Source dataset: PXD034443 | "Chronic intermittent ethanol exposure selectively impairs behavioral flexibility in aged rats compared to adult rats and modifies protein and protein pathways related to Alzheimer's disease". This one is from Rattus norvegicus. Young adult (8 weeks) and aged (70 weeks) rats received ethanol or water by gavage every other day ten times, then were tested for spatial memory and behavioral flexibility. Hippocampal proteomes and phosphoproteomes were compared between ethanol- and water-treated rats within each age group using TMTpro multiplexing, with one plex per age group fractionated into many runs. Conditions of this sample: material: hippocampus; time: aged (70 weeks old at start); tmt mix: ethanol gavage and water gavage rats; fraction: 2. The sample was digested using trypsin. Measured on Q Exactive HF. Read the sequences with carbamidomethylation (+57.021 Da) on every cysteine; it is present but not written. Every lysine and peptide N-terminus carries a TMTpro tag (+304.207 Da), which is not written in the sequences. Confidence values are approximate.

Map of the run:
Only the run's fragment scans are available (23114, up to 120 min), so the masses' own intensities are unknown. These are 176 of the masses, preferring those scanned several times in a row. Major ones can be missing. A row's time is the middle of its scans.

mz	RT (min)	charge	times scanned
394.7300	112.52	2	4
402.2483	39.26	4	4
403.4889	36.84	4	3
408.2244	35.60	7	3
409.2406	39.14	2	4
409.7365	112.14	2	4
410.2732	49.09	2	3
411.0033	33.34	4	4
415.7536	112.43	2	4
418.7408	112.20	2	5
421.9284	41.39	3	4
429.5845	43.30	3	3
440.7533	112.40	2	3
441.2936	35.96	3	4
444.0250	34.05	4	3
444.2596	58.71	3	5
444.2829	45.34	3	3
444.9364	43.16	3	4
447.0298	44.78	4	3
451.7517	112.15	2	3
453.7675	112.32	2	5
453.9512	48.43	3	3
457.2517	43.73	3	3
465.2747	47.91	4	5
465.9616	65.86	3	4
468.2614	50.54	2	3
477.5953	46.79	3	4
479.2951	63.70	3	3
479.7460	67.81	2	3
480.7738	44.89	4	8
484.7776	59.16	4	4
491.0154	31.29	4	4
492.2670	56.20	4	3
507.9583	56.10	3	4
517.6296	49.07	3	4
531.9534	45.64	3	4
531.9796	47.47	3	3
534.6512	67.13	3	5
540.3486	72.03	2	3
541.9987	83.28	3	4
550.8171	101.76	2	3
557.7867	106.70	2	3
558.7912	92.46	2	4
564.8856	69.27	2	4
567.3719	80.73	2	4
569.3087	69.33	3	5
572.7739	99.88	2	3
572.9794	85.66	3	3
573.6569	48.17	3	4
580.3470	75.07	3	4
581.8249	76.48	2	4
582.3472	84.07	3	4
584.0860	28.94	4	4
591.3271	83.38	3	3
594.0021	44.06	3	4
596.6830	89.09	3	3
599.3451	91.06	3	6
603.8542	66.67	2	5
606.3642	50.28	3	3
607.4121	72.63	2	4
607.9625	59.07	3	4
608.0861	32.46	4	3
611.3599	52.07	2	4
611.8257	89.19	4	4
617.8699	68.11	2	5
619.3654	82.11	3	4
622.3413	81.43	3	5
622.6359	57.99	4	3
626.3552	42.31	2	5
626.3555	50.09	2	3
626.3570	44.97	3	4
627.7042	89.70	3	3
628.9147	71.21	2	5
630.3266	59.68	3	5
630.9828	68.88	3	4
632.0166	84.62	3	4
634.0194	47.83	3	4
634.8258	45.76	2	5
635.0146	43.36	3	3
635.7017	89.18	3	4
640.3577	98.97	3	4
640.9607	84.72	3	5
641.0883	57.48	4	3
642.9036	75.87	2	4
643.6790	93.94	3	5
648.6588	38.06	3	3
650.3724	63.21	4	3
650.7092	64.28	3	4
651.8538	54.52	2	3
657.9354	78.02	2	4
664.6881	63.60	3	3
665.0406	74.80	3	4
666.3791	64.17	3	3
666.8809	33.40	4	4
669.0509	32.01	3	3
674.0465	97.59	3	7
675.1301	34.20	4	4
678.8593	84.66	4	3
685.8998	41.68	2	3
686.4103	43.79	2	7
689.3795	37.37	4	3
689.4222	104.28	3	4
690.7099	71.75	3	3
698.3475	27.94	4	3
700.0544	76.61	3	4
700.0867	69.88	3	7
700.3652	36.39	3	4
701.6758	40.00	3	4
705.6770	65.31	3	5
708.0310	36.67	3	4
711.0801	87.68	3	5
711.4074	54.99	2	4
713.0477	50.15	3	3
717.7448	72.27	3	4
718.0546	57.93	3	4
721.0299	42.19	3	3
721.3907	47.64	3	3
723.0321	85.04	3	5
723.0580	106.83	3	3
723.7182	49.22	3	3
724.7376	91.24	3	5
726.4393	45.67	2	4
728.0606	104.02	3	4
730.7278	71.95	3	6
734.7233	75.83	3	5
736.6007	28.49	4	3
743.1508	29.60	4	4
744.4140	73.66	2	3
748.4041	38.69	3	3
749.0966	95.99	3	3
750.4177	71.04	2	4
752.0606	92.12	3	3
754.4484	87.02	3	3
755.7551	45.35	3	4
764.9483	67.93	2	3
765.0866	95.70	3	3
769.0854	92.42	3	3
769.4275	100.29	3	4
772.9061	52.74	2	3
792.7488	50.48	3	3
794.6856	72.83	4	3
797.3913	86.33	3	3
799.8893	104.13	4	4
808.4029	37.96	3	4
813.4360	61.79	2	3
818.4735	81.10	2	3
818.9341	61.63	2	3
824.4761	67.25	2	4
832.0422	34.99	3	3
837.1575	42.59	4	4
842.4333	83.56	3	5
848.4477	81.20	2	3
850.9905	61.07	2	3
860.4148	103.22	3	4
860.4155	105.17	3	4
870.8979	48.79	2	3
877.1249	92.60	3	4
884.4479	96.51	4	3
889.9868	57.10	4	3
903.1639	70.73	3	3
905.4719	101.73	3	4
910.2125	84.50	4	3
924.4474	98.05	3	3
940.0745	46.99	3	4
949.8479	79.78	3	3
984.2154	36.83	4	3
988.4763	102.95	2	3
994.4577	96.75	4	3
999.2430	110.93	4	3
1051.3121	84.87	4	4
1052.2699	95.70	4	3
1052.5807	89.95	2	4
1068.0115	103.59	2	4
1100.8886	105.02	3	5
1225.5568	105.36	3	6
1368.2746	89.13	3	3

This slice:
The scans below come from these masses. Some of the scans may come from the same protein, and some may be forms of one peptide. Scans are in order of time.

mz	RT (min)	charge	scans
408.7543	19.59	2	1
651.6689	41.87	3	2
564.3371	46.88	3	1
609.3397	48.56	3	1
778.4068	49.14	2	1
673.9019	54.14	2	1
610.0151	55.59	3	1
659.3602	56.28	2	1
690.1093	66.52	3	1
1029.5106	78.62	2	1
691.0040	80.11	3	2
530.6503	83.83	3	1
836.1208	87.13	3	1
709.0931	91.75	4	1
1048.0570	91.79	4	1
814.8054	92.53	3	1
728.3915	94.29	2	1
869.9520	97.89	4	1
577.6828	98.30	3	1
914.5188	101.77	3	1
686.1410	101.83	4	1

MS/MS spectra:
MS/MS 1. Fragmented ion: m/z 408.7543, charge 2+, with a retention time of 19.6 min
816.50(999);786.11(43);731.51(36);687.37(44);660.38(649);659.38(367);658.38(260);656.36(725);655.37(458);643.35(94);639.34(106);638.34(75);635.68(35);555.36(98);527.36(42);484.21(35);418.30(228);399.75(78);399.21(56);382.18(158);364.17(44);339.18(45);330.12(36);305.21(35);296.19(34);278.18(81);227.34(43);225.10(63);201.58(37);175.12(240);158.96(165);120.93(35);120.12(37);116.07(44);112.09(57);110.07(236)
Annotated peaks: nothing assigned
Best match: unassigned

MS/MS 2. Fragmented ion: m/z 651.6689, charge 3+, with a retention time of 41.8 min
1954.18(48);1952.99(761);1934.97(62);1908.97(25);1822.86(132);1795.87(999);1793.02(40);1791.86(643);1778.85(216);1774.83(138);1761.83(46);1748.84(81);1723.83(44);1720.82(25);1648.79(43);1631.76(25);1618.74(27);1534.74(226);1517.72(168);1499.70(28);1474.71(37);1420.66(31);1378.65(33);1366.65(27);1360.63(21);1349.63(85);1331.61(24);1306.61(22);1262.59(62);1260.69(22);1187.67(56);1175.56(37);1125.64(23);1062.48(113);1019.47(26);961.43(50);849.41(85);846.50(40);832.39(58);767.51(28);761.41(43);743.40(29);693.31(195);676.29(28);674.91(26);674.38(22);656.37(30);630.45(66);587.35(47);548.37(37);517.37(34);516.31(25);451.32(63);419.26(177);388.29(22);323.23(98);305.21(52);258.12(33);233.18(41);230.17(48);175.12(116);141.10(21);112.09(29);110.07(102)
Annotated peaks:
| m/z | ion |
|---|---|
| 175.12 | y1 +R |
| 693.31 | y5 |
| 849.41 | y6 +R |
| 1366.65 | y11 |
| 1534.74 | y13 +PA |
| 419.26 | b1 +N |
| 516.31 | b2 +P |
| 587.35 | b3 +A |
| 674.38 | b4 +S |
| 761.41 | b5 +S |
| 1260.69 | b9 |
| 676.29 | y5-NH3 |
| 832.39 | y6-NH3 |
| 961.43 | y7-NH3 |
| 1062.48 | y8-NH3 |
| 1175.56 | y9-NH3 |
| 1262.59 | y10-NH3 |
| 1349.63 | y11-NH3 |
| 1420.66 | y12-NH3 |
| 1517.72 | y13-NH3 |
| 656.37 | b4-H2O |
| 743.40 | b5-H2O |
| 1952.99 | prec |
| 112.09 | immonium R-NH3 |
| 305.21 | tag ion |
Best match: NPASSLTERPCFNR (99%)

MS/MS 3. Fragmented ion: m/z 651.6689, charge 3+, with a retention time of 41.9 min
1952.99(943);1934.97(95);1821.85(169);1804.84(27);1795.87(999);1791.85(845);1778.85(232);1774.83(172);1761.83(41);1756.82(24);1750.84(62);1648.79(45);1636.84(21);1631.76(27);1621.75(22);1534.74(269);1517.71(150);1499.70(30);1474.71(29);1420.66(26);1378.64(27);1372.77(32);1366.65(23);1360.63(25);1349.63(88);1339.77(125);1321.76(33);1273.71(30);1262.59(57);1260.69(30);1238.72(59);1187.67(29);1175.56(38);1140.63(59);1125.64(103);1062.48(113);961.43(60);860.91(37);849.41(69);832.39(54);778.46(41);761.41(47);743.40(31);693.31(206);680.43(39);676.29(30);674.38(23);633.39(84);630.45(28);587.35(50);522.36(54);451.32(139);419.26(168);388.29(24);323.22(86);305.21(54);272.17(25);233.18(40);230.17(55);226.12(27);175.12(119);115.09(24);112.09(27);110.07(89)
Same precursor as scan 2 and at about the same time. The peaks in common include scan 2's b4, b5, b9, y1, y5, y6, y11 and y13.
Annotated peaks:
| m/z | ion |
|---|---|
| 175.12 | y1 +R |
| 693.31 | y5 |
| 849.41 | y6 +R |
| 1366.65 | y11 |
| 1534.74 | y13 +PA |
| 419.26 | b1 +N |
| 587.35 | b3 +PA |
| 674.38 | b4 +S |
| 761.41 | b5 +S |
| 1260.69 | b9 |
| 676.29 | y5-NH3 |
| 832.39 | y6-NH3 |
| 961.43 | y7-NH3 |
| 1062.48 | y8-NH3 |
| 1175.56 | y9-NH3 |
| 1262.59 | y10-NH3 |
| 1349.63 | y11-NH3 |
| 1420.66 | y12-NH3 |
| 1517.71 | y13-NH3 |
| 743.40 | b5-H2O |
| 1952.99 | prec |
| 112.09 | immonium R-NH3 |
| 305.21 | tag ion |
Best match: NPASSLTERPCFNR (99%)

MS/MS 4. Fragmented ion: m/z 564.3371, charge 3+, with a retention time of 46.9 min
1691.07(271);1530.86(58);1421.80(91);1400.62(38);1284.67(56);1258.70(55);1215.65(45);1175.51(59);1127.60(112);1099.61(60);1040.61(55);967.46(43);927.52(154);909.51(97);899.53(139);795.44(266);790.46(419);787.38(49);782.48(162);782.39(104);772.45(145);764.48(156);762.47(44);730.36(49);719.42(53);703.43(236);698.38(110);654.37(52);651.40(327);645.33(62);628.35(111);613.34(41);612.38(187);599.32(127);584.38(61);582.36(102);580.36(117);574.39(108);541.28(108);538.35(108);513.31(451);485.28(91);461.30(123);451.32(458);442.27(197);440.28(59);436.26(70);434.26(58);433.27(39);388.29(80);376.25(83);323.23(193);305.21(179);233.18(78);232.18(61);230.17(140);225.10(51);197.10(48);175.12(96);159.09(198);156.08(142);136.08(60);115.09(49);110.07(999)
Annotated peaks:
| m/z | ion |
|---|---|
| 451.32 | y1 +K |
| 580.36 | y2 +E |
| 651.40 | y3 +A |
| 764.48 | y4 +L |
| 461.30 | b2 +GV |
| 574.39 | b3 +L |
| 703.43 | b4 +E |
| 790.46 | b5 +S |
| 927.52 | b6 +H |
| 1040.61 | b7 +L |
| 442.27 | y5-H2O++ |
| 1099.61 | y7-H2O |
| 772.45 | b5-H2O |
| 909.51 | b6-H2O |
| 762.47 | a5 |
| 899.53 | a6 |
| 197.10 | SH-CO internal |
| 225.10 | SH internal |
| 110.07 | immonium H |
| 305.21 | tag ion |
Best match: GVLESHLAEK (99%)

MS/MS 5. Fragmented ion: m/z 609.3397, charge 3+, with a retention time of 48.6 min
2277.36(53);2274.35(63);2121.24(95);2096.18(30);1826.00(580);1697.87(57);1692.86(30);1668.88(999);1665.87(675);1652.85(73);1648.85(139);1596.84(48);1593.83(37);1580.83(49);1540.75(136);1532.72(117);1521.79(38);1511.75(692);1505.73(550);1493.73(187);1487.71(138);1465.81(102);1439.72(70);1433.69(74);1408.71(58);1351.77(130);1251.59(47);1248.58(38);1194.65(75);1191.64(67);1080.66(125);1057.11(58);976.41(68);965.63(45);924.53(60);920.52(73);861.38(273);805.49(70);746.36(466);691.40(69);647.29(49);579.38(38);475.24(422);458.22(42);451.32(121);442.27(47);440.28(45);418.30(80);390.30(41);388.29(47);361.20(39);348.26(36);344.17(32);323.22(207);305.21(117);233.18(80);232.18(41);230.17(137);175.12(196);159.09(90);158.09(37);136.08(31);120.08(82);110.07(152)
Annotated peaks:
| m/z | ion |
|---|---|
| 175.12 | y1 +R |
| 361.20 | y2 +W |
| 475.24 | y3 +N |
| 647.29 | y5 +GD |
| 746.36 | y6 +V |
| 861.38 | y7 +D |
| 976.41 | y8 +D |
| 1408.71 | y9 +K |
| 418.30 | b1 +I |
| 965.63 | b3 +KD |
| 1080.66 | b4 +D |
| 1351.77 | b7 +VGD |
| 1465.81 | b8 +N |
| 158.09 | y1-NH3 |
| 344.17 | y2-NH3 |
| 458.22 | y3-NH3 |
| 390.30 | a1 |
| 1826.00 | prec |
| 159.09 | immonium W |
| 305.21 | tag ion |
Best match: IKDDVGDNWR (99%)

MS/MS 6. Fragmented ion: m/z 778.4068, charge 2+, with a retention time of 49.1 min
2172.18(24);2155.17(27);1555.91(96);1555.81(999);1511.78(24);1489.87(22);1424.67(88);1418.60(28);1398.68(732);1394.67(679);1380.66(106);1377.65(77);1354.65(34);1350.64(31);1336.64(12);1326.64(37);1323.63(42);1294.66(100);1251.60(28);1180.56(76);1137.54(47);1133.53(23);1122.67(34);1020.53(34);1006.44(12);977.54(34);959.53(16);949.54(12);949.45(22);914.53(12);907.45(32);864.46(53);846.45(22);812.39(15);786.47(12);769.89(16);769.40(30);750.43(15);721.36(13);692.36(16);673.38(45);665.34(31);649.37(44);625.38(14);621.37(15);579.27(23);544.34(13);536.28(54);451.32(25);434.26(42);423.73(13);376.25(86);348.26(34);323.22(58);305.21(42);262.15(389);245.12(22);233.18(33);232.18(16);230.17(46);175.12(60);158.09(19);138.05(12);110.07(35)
Annotated peaks:
| m/z | ion |
|---|---|
| 175.12 | y1 +R |
| 262.15 | y2 +S |
| 579.27 | y5 +TTD |
| 692.36 | y6 +L |
| 907.45 | y8 +QS |
| 1020.53 | y9 +L |
| 1180.56 | y10 +C |
| 376.25 | b1 +A |
| 536.28 | b2 +C |
| 649.37 | b3 +L |
| 864.46 | b5 +QS |
| 977.54 | b6 +L |
| 1294.66 | b9 +TTD |
| 158.09 | y1-NH3 |
| 245.12 | y2-NH3 |
| 846.45 | b5-H2O |
| 959.53 | b6-H2O |
| 348.26 | a1 |
| 621.37 | a3 |
| 949.54 | a6 |
| 769.40 | prec-H2O++ |
| 769.89 | prec-NH3++ |
| 1555.81 | prec |
| 305.21 | tag ion |
Best match: ACLQSLTTDSR (99%)

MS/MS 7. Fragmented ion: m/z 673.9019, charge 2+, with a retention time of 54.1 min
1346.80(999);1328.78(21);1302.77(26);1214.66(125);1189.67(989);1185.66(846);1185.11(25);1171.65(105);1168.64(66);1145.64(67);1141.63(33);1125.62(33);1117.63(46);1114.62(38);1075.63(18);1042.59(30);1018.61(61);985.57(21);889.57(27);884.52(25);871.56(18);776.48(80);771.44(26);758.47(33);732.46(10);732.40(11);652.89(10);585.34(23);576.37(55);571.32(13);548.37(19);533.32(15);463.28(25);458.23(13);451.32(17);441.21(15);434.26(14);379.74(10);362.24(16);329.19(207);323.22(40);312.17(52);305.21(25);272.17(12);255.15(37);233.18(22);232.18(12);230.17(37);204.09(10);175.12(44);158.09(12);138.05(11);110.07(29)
Annotated peaks:
| m/z | ion |
|---|---|
| 175.12 | y1 +R |
| 272.17 | y2 +P |
| 329.19 | y3 +G |
| 458.23 | y4 +E |
| 571.32 | y5 +I |
| 771.44 | y7 +VT |
| 884.52 | y8 +I |
| 985.57 | y9 +T |
| 362.24 | b1 +G |
| 463.28 | b2 +T |
| 576.37 | b3 +I |
| 776.48 | b5 +VT |
| 889.57 | b6 +I |
| 1018.61 | b7 +E |
| 1075.63 | b8 +G |
| 158.09 | y1-NH3 |
| 255.15 | y2-NH3 |
| 312.17 | y3-NH3 |
| 441.21 | y4-NH3 |
| 758.47 | b5-H2O |
| 871.56 | b6-H2O |
| 548.37 | a3 |
| 1346.80 | prec |
| 305.21 | tag ion |
Best match: GTIVTIEGPR (99%)

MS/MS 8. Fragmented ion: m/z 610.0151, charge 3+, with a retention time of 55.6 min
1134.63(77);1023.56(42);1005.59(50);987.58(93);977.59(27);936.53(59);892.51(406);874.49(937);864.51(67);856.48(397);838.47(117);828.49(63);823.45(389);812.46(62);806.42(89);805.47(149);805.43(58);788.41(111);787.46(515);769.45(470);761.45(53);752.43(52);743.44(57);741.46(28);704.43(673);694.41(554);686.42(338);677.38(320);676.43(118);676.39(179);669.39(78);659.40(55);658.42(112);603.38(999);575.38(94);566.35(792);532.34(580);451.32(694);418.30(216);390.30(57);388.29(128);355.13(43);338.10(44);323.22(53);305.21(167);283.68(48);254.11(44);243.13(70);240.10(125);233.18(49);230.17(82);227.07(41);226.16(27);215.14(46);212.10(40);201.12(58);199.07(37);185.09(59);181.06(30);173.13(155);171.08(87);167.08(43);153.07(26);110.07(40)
Annotated peaks:
| m/z | ion |
|---|---|
| 451.32 | y1 +K |
| 226.16 | y1++ |
| 566.35 | y2 +D |
| 283.68 | y2++ |
| 694.41 | y3 +Q |
| 823.45 | y4 +E |
| 936.53 | y5 +L |
| 1023.56 | y6 +S |
| 418.30 | b1 +L |
| 532.34 | b2 +N |
| 603.38 | b3 +A |
| 704.43 | b4 +T |
| 805.47 | b5 +T |
| 892.51 | b6 +S |
| 1005.59 | b7 +L |
| 1134.63 | b8 +E |
| 676.39 | y3-H2O |
| 677.38 | y3-NH3 |
| 805.43 | y4-H2O |
| 806.42 | y4-NH3 |
| 686.42 | b4-H2O |
| 787.46 | b5-H2O |
| 874.49 | b6-H2O |
| 987.58 | b7-H2O |
| 390.30 | a1 |
| 575.38 | a3 |
| 676.43 | a4 |
| 864.51 | a6 |
| 977.59 | a7 |
| 173.13 | SL-CO internal |
| 201.12 | SL internal |
| 215.14 | LE-CO internal |
| 243.13 | LE internal |
| 305.21 | tag ion |
Best match: LNATTSLEQDK (99%)

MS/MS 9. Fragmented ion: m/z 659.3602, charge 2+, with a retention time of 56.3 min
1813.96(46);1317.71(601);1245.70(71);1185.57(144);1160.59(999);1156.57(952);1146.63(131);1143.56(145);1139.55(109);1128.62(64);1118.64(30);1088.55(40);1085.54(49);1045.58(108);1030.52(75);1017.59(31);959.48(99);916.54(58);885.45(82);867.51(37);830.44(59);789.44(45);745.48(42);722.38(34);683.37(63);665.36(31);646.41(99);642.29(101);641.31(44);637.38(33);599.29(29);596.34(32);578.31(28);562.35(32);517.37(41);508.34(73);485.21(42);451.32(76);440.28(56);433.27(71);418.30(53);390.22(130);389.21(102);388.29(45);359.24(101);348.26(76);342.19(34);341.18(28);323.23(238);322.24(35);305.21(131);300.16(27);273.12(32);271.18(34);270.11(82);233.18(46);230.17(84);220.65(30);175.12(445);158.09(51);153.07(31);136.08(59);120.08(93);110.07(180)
Annotated peaks:
| m/z | ion |
|---|---|
| 175.12 | y1 +R |
| 359.24 | y3 +AL |
| 722.38 | y6 +SFE |
| 885.45 | y7 +Y |
| 433.27 | b1 +Q |
| 596.34 | b2 +Y |
| 683.37 | b3 +S |
| 830.44 | b4 +F |
| 959.48 | b5 +E |
| 1030.52 | b6 +A |
| 158.09 | y1-NH3 |
| 271.18 | y2-NH3 |
| 665.36 | b3-H2O |
| 1317.71 | prec |
| 120.08 | immonium F |
| 136.08 | immonium Y |
| 305.21 | tag ion |
Best match: QYSFEALR (99%)

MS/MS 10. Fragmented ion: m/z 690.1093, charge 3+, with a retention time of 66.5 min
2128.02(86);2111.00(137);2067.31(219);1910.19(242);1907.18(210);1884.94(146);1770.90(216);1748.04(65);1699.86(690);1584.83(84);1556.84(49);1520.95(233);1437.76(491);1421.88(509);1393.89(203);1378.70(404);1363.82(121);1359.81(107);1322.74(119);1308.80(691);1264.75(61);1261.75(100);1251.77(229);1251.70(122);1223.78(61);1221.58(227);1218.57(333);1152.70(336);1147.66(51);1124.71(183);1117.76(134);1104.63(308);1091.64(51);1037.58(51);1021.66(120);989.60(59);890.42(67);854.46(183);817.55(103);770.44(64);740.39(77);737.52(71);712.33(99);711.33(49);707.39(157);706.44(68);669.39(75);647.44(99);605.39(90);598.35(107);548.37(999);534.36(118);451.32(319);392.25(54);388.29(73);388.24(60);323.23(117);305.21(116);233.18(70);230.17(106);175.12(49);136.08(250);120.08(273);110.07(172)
Annotated peaks:
| m/z | ion |
|---|---|
| 451.32 | y1 +K |
| 548.37 | y2 +P |
| 647.44 | y3 +V |
| 817.55 | y5 +GL |
| 737.52 | b1 +K |
| 1021.66 | b4 +ING |
| 1152.70 | b5 +M |
| 1251.77 | b6 +V |
| 1308.80 | b7 +G |
| 1421.88 | b8 +L |
| 1520.95 | b9 +V |
| 1124.71 | a5 |
| 1223.78 | a6 |
| 1393.89 | a8 |
| 305.21 | tag ion |
Best match: KINGMVGLVPK (99%)

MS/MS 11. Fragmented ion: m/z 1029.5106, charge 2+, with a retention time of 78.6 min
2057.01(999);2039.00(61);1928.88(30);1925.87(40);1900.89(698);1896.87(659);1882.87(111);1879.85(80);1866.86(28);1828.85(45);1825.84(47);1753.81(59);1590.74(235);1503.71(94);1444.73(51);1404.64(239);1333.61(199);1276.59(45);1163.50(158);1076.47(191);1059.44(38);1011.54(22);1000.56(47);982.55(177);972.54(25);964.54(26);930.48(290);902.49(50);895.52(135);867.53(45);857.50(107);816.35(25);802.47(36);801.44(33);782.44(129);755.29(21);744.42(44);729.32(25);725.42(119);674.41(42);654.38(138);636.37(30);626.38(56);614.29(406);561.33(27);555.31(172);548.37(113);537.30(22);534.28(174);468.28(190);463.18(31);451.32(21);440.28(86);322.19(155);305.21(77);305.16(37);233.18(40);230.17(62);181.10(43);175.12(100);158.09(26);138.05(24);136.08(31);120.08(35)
Annotated peaks:
| m/z | ion |
|---|---|
| 175.12 | y1 +R |
| 322.19 | y2 +F |
| 614.29 | y4 +YE |
| 729.32 | y5 +D |
| 816.35 | y6 +S |
| 1076.47 | y8 +PY |
| 1163.50 | y9 +S |
| 1276.59 | y10 +L |
| 1333.61 | y11 +G |
| 1404.64 | y12 +A |
| 1503.71 | y13 +V |
| 1590.74 | y14 +S |
| 468.28 | b1 +Y |
| 555.31 | b2 +S |
| 654.38 | b3 +V |
| 725.42 | b4 +A |
| 782.44 | b5 +G |
| 895.52 | b6 +L |
| 982.55 | b7 +S |
| 1444.73 | b11 |
| 158.09 | y1-NH3 |
| 305.16 | y2-NH3 |
| 1059.44 | y8-NH3 |
| 537.30 | b2-H2O |
| 636.37 | b3-H2O |
| 964.54 | b7-H2O |
| 440.28 | a1 |
| 626.38 | a3 |
| 867.53 | a6 |
| 463.18 | PYSD internal |
| 755.29 | PYSDYE internal |
| 120.08 | immonium F |
| 136.08 | immonium Y |
| 305.21 | tag ion |
Best match: YSVAGLSPYSDYEFR (99%)

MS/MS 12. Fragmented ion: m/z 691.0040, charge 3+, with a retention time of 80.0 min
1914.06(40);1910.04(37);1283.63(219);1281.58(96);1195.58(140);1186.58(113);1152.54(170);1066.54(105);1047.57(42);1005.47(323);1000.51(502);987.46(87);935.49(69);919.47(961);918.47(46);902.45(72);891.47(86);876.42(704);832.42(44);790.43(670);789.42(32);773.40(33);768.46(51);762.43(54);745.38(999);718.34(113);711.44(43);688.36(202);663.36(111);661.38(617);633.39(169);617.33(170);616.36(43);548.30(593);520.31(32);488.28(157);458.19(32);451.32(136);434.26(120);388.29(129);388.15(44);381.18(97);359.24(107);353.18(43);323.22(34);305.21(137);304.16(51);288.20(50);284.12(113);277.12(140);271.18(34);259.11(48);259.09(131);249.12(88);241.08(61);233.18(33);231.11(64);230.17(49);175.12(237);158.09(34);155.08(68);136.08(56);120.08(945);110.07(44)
Annotated peaks:
| m/z | ion |
|---|---|
| 175.12 | y1 +R |
| 288.20 | y2 +I |
| 359.24 | y3 +A |
| 488.28 | y4 +E |
| 617.33 | y5 +E |
| 688.36 | y6 +A |
| 745.38 | y7 +G |
| 876.42 | y8 +M |
| 1005.47 | y9 +E |
| 1152.54 | y10 +F |
| 1281.58 | y11 +E |
| 434.26 | b1 +E |
| 548.30 | b2 +N |
| 661.38 | b3 +I |
| 790.43 | b4 +E |
| 919.47 | b5 +E |
| 1066.54 | b6 +F |
| 1195.58 | b7 +E |
| 158.09 | y1-NH3 |
| 271.18 | y2-NH3 |
| 987.46 | y9-H2O |
| 773.40 | b4-NH3 |
| 520.31 | a2 |
| 633.39 | a3 |
| 762.43 | a4 |
| 891.47 | a5 |
| 241.08 | EE-H2O internal |
| 249.12 | EF-CO internal |
| 259.09 | EE internal |
| 259.11 | EF-H2O internal |
| 277.12 | EF internal |
| 120.08 | immonium F |
| 305.21 | tag ion |
Best match: ENIEEFEMGAEEAIR (99%)

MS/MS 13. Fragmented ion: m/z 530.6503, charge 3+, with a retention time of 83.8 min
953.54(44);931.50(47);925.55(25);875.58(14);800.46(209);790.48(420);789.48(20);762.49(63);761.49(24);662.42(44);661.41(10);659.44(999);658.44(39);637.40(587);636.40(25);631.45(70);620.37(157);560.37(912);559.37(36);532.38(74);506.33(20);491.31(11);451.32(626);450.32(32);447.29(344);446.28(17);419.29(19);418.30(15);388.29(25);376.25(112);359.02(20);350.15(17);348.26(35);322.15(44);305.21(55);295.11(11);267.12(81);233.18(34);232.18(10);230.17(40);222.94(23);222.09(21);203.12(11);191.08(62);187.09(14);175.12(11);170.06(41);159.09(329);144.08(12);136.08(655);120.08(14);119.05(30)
Annotated peaks:
| m/z | ion |
|---|---|
| 451.32 | y1 +K |
| 637.40 | y2 +W |
| 800.46 | y3 +Y |
| 931.50 | y4 +M |
| 376.25 | b1 +A |
| 447.29 | b2 +A |
| 560.37 | b3 +L |
| 659.44 | b4 +V |
| 790.48 | b5 +M |
| 953.54 | b6 +Y |
| 620.37 | y2-NH3 |
| 348.26 | a1 |
| 419.29 | a2 |
| 532.38 | a3 |
| 631.45 | a4 |
| 762.49 | a5 |
| 925.55 | a6 |
| 267.12 | MY-CO internal |
| 295.11 | MY internal |
| 322.15 | YW-CO internal |
| 350.15 | YW internal |
| 136.08 | immonium Y |
| 159.09 | immonium W |
| 305.21 | tag ion |
Best match: AALVMYWK (99%)

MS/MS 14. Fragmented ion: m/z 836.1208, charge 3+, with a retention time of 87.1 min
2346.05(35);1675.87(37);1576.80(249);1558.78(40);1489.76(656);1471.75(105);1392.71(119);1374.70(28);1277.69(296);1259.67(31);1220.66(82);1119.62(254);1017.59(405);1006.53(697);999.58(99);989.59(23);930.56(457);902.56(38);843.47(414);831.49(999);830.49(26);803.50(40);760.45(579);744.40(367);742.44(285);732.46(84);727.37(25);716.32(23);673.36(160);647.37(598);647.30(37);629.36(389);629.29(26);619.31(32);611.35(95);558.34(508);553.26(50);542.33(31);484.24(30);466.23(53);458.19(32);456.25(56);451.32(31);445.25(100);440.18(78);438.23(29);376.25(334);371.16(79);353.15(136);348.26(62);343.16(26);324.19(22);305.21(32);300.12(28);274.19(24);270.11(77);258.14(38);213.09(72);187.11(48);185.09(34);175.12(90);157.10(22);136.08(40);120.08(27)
Annotated peaks:
| m/z | ion |
|---|---|
| 175.12 | y1 +R |
| 274.19 | y2 +V |
| 445.25 | y4 +GN |
| 558.34 | y5 +L |
| 673.36 | y6 +D |
| 744.40 | y7 +A |
| 843.47 | y8 +V |
| 1006.53 | y9 +Y |
| 1119.62 | y10 +L |
| 1220.66 | y11 +T |
| 1277.69 | y12 +G |
| 1392.71 | y13 +D |
| 1489.76 | y14 +P |
| 1576.80 | y15 +S |
| 1675.87 | y16 +V |
| 376.25 | b1 +A |
| 647.37 | b4 +PSS |
| 760.45 | b5 +L |
| 831.49 | b6 +A |
| 930.56 | b7 +V |
| 1017.59 | b8 +S |
| 727.37 | y7-NH3 |
| 1259.67 | y12-H2O |
| 1374.70 | y13-H2O |
| 1471.75 | y14-H2O |
| 1558.78 | y15-H2O |
| 542.33 | b3-H2O |
| 629.36 | b4-H2O |
| 742.44 | b5-H2O |
| 999.58 | b8-H2O |
| 348.26 | a1 |
| 732.46 | a5 |
| 803.50 | a6 |
| 902.56 | a7 |
| 989.59 | a8 |
| 157.10 | PS-CO internal |
| 185.09 | PS internal |
| 187.11 | VS internal |
| 213.09 | PD internal |
| 258.14 | AVS internal |
| 270.11 | PDG internal |
| 300.12 | SPD internal |
| 371.16 | PDGT internal |
| 456.25 | PSSLA internal |
| 484.24 | PDGTL internal |
| 647.30 | PDGTLY internal |
| 136.08 | immonium Y |
| 305.21 | tag ion |
Best match: APSSLAVSPDGTLYVADLGNVR (99%)

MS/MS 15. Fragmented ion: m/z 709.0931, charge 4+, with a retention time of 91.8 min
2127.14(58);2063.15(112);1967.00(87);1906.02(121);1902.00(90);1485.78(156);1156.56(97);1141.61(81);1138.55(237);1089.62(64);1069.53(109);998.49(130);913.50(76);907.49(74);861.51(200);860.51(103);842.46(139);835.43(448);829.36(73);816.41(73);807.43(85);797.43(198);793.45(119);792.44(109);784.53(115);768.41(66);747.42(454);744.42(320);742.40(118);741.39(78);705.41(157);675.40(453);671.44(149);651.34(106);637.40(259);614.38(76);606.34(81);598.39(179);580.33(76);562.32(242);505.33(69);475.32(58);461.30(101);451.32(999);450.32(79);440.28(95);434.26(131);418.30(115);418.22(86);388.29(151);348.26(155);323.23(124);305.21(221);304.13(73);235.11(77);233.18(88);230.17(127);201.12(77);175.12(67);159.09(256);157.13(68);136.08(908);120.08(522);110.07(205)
Annotated peaks:
| m/z | ion |
|---|---|
| 451.32 | y1 +K |
| 637.40 | y2 +W |
| 797.43 | y3 +C |
| 434.26 | b1 +E |
| 562.32 | b3 +AG |
| 675.40 | b4 +L |
| 835.43 | b5 +C |
| 998.49 | b6 +Y |
| 1069.53 | b7 +A |
| 1156.56 | b8 +S |
| 1138.55 | b8-H2O |
| 807.43 | a5 |
| 201.12 | SI internal |
| 235.11 | YA internal |
| 136.08 | immonium Y |
| 159.09 | immonium W |
| 305.21 | tag ion |
Best match: EAGLCYASIAMATDYDCWK (99%)

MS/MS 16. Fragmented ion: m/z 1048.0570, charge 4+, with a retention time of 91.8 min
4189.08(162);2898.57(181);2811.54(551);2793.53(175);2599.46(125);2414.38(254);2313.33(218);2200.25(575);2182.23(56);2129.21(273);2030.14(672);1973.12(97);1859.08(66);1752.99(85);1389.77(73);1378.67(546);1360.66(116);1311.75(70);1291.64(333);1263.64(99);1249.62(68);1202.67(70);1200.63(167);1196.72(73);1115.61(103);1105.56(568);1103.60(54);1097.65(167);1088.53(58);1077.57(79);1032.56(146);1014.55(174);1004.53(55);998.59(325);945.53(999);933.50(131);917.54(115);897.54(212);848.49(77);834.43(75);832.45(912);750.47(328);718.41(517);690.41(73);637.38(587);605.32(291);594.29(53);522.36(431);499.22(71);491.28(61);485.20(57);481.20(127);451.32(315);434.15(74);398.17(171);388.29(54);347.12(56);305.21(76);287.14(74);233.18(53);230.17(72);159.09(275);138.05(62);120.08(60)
Annotated peaks:
| m/z | ion |
|---|---|
| 451.32 | y1 +K |
| 522.36 | y2 +A |
| 637.38 | y3 +D |
| 750.47 | y4 +I |
| 897.54 | y5 +F |
| 998.59 | y6 +T |
| 1097.65 | y7 +V |
| 1196.72 | y8 +V |
| 1311.75 | y9 +D |
| 1859.08 | y11 +KD |
| 1973.12 | y12 +N |
| 2030.14 | y13 +G |
| 2129.21 | y14 +V |
| 2200.25 | y15 +A |
| 2313.33 | y16 +I |
| 2414.38 | y17 +T |
| 2599.46 | y19 +GQ |
| 2811.54 | y21 +PD |
| 2898.57 | y22 +S |
| 491.28 | b2 +GE |
| 605.32 | b3 +N |
| 718.41 | b4 +I |
| 832.45 | b5 +N |
| 945.53 | b6 +I |
| 1105.56 | b7 +C |
| 1291.64 | b8 +W |
| 1378.67 | b9 +S |
| 2182.23 | y15-H2O |
| 2793.53 | y21-H2O |
| 1088.53 | b7-NH3 |
| 1360.66 | b9-H2O |
| 690.41 | a4 |
| 917.54 | a6 |
| 1077.57 | a7 |
| 1263.64 | a8 |
| 287.14 | GQT internal |
| 347.12 | CW internal |
| 398.17 | PDGQ internal |
| 434.15 | CWS internal |
| 499.22 | PDGQT internal |
| 120.08 | immonium F |
| 159.09 | immonium W |
| 305.21 | tag ion |
Best match: GENINICWSPDGQTIAVGNKDDVVTFIDAK (99%)

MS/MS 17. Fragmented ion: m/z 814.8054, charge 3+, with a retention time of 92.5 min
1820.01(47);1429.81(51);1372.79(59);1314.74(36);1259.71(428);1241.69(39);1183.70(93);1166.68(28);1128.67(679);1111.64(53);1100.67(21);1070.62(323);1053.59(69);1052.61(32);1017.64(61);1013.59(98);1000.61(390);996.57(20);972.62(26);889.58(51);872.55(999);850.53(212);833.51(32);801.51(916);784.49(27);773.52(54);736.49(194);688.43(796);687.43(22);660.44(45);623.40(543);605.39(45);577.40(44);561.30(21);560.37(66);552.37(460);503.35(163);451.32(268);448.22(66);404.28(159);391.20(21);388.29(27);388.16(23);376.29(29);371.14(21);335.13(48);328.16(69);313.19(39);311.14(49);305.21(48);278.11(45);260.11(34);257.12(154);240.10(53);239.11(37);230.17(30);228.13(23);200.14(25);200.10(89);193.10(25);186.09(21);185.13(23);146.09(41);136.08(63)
Annotated peaks:
| m/z | ion |
|---|---|
| 451.32 | y1 +K |
| 552.37 | y2 +T |
| 623.40 | y3 +A |
| 736.49 | y4 +L |
| 850.53 | y5 +N |
| 1013.59 | y6 +Y |
| 1070.62 | y7 +G |
| 1183.70 | y8 +I |
| 1314.74 | y9 +M |
| 404.28 | b1 +V |
| 503.35 | b2 +V |
| 560.37 | b3 +G |
| 688.43 | b4 +Q |
| 801.51 | b5 +L |
| 872.55 | b6 +A |
| 1000.61 | b7 +Q |
| 1128.67 | b8 +Q |
| 1259.71 | b9 +M |
| 1372.79 | b10 +I |
| 1429.81 | b11 +G |
| 1820.01 | b14 +YNL |
| 605.39 | y3-H2O |
| 833.51 | y5-NH3 |
| 996.57 | y6-NH3 |
| 1052.61 | y7-H2O |
| 1053.59 | y7-NH3 |
| 1166.68 | y8-NH3 |
| 784.49 | b5-NH3 |
| 1111.64 | b8-NH3 |
| 376.29 | a1 |
| 660.44 | a4 |
| 773.52 | a5 |
| 972.62 | a7 |
| 1100.67 | a8 |
| 185.13 | LA internal |
| 186.09 | GQ internal |
| 200.10 | AQ internal |
| 200.14 | NL-CO internal |
| 228.13 | NL internal |
| 257.12 | QQ internal |
| 260.11 | QM internal |
| 278.11 | YN internal |
| 313.19 | QLA internal |
| 328.16 | AQQ internal |
| 335.13 | GYN internal |
| 388.16 | QQM internal |
| 391.20 | YNL internal |
| 448.22 | IGYN internal |
| 136.08 | immonium Y |
| 305.21 | tag ion |
Best match: VVGQLAQQMIGYNLATK (99%)

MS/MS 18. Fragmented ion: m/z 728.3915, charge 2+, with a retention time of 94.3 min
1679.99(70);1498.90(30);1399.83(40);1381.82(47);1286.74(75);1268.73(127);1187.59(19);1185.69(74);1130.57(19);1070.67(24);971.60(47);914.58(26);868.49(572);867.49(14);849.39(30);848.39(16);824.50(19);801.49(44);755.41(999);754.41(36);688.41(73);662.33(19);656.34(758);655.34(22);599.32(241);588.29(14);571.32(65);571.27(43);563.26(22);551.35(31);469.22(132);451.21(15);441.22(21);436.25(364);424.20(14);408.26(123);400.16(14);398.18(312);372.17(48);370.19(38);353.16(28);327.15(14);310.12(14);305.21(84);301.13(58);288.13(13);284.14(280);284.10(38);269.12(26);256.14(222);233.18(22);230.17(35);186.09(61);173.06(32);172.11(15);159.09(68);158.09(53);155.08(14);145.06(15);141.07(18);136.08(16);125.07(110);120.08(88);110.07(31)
Annotated peaks: nothing assigned
Best match: not identified

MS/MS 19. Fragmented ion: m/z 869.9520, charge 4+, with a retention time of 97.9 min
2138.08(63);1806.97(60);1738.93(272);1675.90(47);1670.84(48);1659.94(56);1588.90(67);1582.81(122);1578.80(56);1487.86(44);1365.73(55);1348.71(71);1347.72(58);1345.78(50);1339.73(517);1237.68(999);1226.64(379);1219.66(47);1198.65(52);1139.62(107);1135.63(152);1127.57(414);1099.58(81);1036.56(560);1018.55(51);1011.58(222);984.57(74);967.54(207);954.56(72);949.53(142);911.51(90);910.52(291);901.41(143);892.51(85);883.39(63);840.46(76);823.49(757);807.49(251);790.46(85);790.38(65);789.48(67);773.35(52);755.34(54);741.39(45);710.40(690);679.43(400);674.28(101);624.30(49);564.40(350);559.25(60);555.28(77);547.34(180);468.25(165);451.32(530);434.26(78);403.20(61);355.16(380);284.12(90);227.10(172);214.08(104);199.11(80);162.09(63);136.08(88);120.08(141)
Annotated peaks:
| m/z | ion |
|---|---|
| 451.32 | y1 +K |
| 564.40 | y2 +L |
| 679.43 | y3 +D |
| 807.49 | y4 +Q |
| 954.56 | y5 +F |
| 1011.58 | y6 +G |
| 1237.68 | y8 +PE |
| 1365.73 | y9 +Q |
| 1670.84 | y12 +SSM |
| 2138.08 | y16 |
| 434.26 | b1 +E |
| 547.34 | b2 +L |
| 710.40 | b3 +Y |
| 823.49 | b4 +L |
| 910.52 | b5 +S |
| 967.54 | b6 +G |
| 1127.57 | b7 +C |
| 1226.64 | b8 +V |
| 1339.73 | b9 +L |
| 1806.97 | b13 |
| 789.48 | y4-H2O |
| 790.46 | y4-NH3 |
| 1219.66 | y8-H2O |
| 1347.72 | y9-H2O |
| 1348.71 | y9-NH3 |
| 892.51 | b5-H2O |
| 949.53 | b6-H2O |
| 1099.58 | a7 |
| 1198.65 | a8 |
| 199.11 | PE-CO internal |
| 227.10 | PE internal |
| 284.12 | PEG internal |
| 355.16 | PEQ internal |
| 468.25 | LPEQ internal |
| 555.28 | PEQLS internal |
| 559.25 | PEGFQ internal |
| 674.28 | PEGFQD internal |
| 120.08 | immonium F |
| 136.08 | immonium Y |
Best match: ELYLSGCVLPEQLSSMQPEGFQDLK (99%)

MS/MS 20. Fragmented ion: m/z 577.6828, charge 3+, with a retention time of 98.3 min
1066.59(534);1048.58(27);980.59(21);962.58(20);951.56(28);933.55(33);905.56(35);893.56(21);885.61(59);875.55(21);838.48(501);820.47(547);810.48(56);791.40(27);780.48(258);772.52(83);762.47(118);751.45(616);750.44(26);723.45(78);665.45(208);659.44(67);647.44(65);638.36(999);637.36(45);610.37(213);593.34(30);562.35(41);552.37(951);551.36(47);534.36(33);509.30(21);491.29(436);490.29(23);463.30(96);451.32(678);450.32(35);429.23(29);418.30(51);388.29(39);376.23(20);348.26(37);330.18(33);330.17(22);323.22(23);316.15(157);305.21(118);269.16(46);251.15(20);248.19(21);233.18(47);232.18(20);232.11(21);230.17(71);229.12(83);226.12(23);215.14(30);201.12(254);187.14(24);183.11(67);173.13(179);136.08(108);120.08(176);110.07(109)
Annotated peaks:
| m/z | ion |
|---|---|
| 451.32 | y1 +K |
| 552.37 | y2 +T |
| 665.45 | y3 +L |
| 780.48 | y4 +D |
| 893.56 | y5 +L |
| 980.59 | y6 +S |
| 491.29 | b1 +W |
| 638.36 | b2 +F |
| 751.45 | b3 +L |
| 838.48 | b4 +S |
| 951.56 | b5 +L |
| 1066.59 | b6 +D |
| 534.36 | y2-H2O |
| 647.44 | y3-H2O |
| 762.47 | y4-H2O |
| 875.55 | y5-H2O |
| 962.58 | y6-H2O |
| 820.47 | b4-H2O |
| 933.55 | b5-H2O |
| 1048.58 | b6-H2O |
| 463.30 | a1 |
| 610.37 | a2 |
| 723.45 | a3 |
| 810.48 | a4 |
| 173.13 | LS-CO internal |
| 183.11 | LS-H2O internal |
| 187.14 | LT-CO internal |
| 201.12 | LS internal |
| 215.14 | LT internal |
| 229.12 | LD internal |
| 316.15 | SLD internal |
| 330.17 | DLT internal |
| 429.23 | LSLD internal |
| 120.08 | immonium F |
| 305.21 | tag ion |
Best match: WFLSLDLTK (99%)

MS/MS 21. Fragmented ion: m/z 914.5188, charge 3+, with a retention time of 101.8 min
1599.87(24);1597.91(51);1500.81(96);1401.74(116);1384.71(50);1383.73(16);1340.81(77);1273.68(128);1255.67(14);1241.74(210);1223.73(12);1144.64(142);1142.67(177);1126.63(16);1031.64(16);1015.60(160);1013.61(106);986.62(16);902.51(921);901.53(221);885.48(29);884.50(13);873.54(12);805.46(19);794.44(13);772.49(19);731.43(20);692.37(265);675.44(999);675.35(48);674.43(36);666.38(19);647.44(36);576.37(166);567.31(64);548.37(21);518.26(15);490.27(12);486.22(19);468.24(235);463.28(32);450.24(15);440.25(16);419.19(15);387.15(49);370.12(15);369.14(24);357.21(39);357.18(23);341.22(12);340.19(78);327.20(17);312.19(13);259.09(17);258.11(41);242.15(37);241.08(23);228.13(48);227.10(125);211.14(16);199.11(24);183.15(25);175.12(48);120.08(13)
Annotated peaks:
| m/z | ion |
|---|---|
| 175.12 | y1 +R |
| 692.37 | y6 |
| 805.46 | y7 +I |
| 902.51 | y8 +P |
| 1015.60 | y9 +I |
| 1144.64 | y10 +E |
| 1273.68 | y11 +E |
| 1401.74 | y12 +Q |
| 1500.81 | y13 +V |
| 1599.87 | y14 +V |
| 463.28 | b2 +GT |
| 576.37 | b3 +I |
| 675.44 | b4 +V |
| 772.49 | b5 +P |
| 901.53 | b6 +E |
| 1142.67 | b8 +LQ |
| 1241.74 | b9 +V |
| 1340.81 | b10 +V |
| 1597.91 | b12 +QE |
| 675.35 | y6-NH3 |
| 884.50 | y8-H2O |
| 885.48 | y8-NH3 |
| 1126.63 | y10-H2O |
| 1255.67 | y11-H2O |
| 1383.73 | y12-H2O |
| 1384.71 | y12-NH3 |
| 1223.73 | b9-H2O |
| 548.37 | a3 |
| 647.44 | a4 |
| 873.54 | a6 |
| 183.15 | IP-CO internal |
| 199.11 | PE-CO internal |
| 211.14 | IP internal |
| 227.10 | PE internal |
| 228.13 | QV internal |
| 241.08 | EE-H2O internal |
| 242.15 | LQ internal |
| 258.11 | QE internal |
| 259.09 | EE internal |
| 327.20 | QVV internal |
| 340.19 | PEL internal |
| 341.22 | LQV internal |
| 357.18 | VQE internal |
| 369.14 | QEE-H2O internal |
| 387.15 | QEE internal |
| 419.19 | PSSF internal |
| 468.24 | PELQ internal |
| 486.22 | VQEE internal |
| 518.26 | PSSFV internal |
| 567.31 | PELQV internal |
| 666.38 | PELQVV internal |
| 120.08 | immonium F |
Best match: GTIVPELQVVQEEIPIPSSFVR (99%)

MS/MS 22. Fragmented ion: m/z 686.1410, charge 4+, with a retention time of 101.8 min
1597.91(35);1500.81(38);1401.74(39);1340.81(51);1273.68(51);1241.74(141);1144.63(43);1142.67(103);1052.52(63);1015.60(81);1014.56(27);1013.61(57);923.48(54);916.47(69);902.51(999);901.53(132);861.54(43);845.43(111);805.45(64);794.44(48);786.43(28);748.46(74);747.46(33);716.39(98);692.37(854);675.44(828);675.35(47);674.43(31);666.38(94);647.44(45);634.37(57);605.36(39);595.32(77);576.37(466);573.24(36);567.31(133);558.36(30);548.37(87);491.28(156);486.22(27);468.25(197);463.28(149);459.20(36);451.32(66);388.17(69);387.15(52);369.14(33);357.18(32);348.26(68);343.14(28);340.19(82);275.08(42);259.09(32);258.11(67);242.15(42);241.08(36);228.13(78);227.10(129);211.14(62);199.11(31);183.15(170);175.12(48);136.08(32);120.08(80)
The same neutral mass as scan 21, at another charge and at about the same time. The peaks in common include scan 21's y6, y7, y8, y9, y10, y11, y12 and y13.
Annotated peaks:
| m/z | ion |
|---|---|
| 175.12 | y1 +R |
| 595.32 | y5 |
| 692.37 | y6 +P |
| 805.45 | y7 +I |
| 902.51 | y8 +P |
| 1015.60 | y9 +I |
| 1144.63 | y10 +E |
| 1273.68 | y11 +E |
| 1401.74 | y12 +Q |
| 1500.81 | y13 +V |
| 463.28 | b2 +GT |
| 576.37 | b3 +I |
| 675.44 | b4 +V |
| 901.53 | b6 +PE |
| 1142.67 | b8 +LQ |
| 1241.74 | b9 +V |
| 1340.81 | b10 +V |
| 1597.91 | b12 +QE |
| 675.35 | y6-NH3 |
| 558.36 | b3-H2O |
| 548.37 | a3 |
| 647.44 | a4 |
| 183.15 | IP-CO internal |
| 199.11 | PE-CO internal |
| 211.14 | IP internal |
| 227.10 | PE internal |
| 228.13 | QV internal |
| 241.08 | EE-H2O internal |
| 242.15 | LQ internal |
| 258.11 | QE internal |
| 259.09 | EE internal |
| 340.19 | PEL internal |
| 357.18 | VQE internal |
| 369.14 | QEE-H2O internal |
| 387.15 | QEE internal |
| 468.25 | PELQ internal |
| 486.22 | VQEE internal |
| 567.31 | PELQV internal |
| 666.38 | PELQVV internal |
| 120.08 | immonium F |
Best match: GTIVPELQVVQEEIPIPSSFVR (99%)

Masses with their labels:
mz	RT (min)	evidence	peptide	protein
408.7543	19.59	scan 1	not assigned	-
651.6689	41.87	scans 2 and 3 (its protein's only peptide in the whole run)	NPASSLTERPCFNR	Ankrd40 (rests on one peptide)
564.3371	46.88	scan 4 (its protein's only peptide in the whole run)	GVLESHLAEK	Cant1 (rests on one peptide)
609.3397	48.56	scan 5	IKDDVGDNWR	Hook1
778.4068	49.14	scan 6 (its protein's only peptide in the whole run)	ACLQSLTTDSR	Zeb2 (rests on one peptide)
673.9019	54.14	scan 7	GTIVTIEGPR	Mtap
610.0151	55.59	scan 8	LNATTSLEQDK	Wfs1
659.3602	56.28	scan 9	QYSFEALR	Lrrc8b
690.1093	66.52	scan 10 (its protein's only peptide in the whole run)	KINGMVGLVPK	Nck1 (rests on one peptide)
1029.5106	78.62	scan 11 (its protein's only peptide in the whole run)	YSVAGLSPYSDYEFR	Ptprd (rests on one peptide)
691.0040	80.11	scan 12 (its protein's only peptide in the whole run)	ENIEEFEMGAEEAIR	Armc6 (rests on one peptide)
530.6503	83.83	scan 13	AALVMYWK	Wfs1
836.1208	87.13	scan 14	APSSLAVSPDGTLYVADLGNVR	Tenm1
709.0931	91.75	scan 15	EAGLCYASIAMATDYDCWK	Mtap
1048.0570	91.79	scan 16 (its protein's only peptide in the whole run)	GENINICWSPDGQTIAVGNKDDVVTFIDAK	Thoc3 (rests on one peptide)
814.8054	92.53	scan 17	VVGQLAQQMIGYNLATK	Suclg2
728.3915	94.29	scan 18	not assigned	-
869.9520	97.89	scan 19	ELYLSGCVLPEQLSSMQPEGFQDLK	Lrrc8b
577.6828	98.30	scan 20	WFLSLDLTK	Wfs1
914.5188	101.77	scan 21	GTIVPELQVVQEEIPIPSSFVR	Tenm1
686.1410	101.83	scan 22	GTIVPELQVVQEEIPIPSSFVR	Tenm1

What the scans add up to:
- Scans 7 and 15: 2 peptides of S-methyl-5'-thioadenosine phosphorylase (Mtap, A0A0G2K583). These scans cover residues 167-176 and 207-225 of its 283 residues.
- Scans 8, 13 and 20: 3 peptides of Wolframin ER transmembrane glycoprotein (Wfs1, E9PT53). These scans cover residues 80-90, 233-240 and 643-651 of its 943 residues.
- Scans 9 and 19: 2 peptides of RCG37902 (Lrrc8b, A6K5Q4). These scans cover residues 344-351 and 514-538 of its 803 residues.
- Scans 14, 21 and 22: 2 peptides of Teneurin transmembrane protein 1 (Tenm1, A0ABK0LR19). These scans cover residues 1003-1024 and 1532-1553 of its 2761 residues.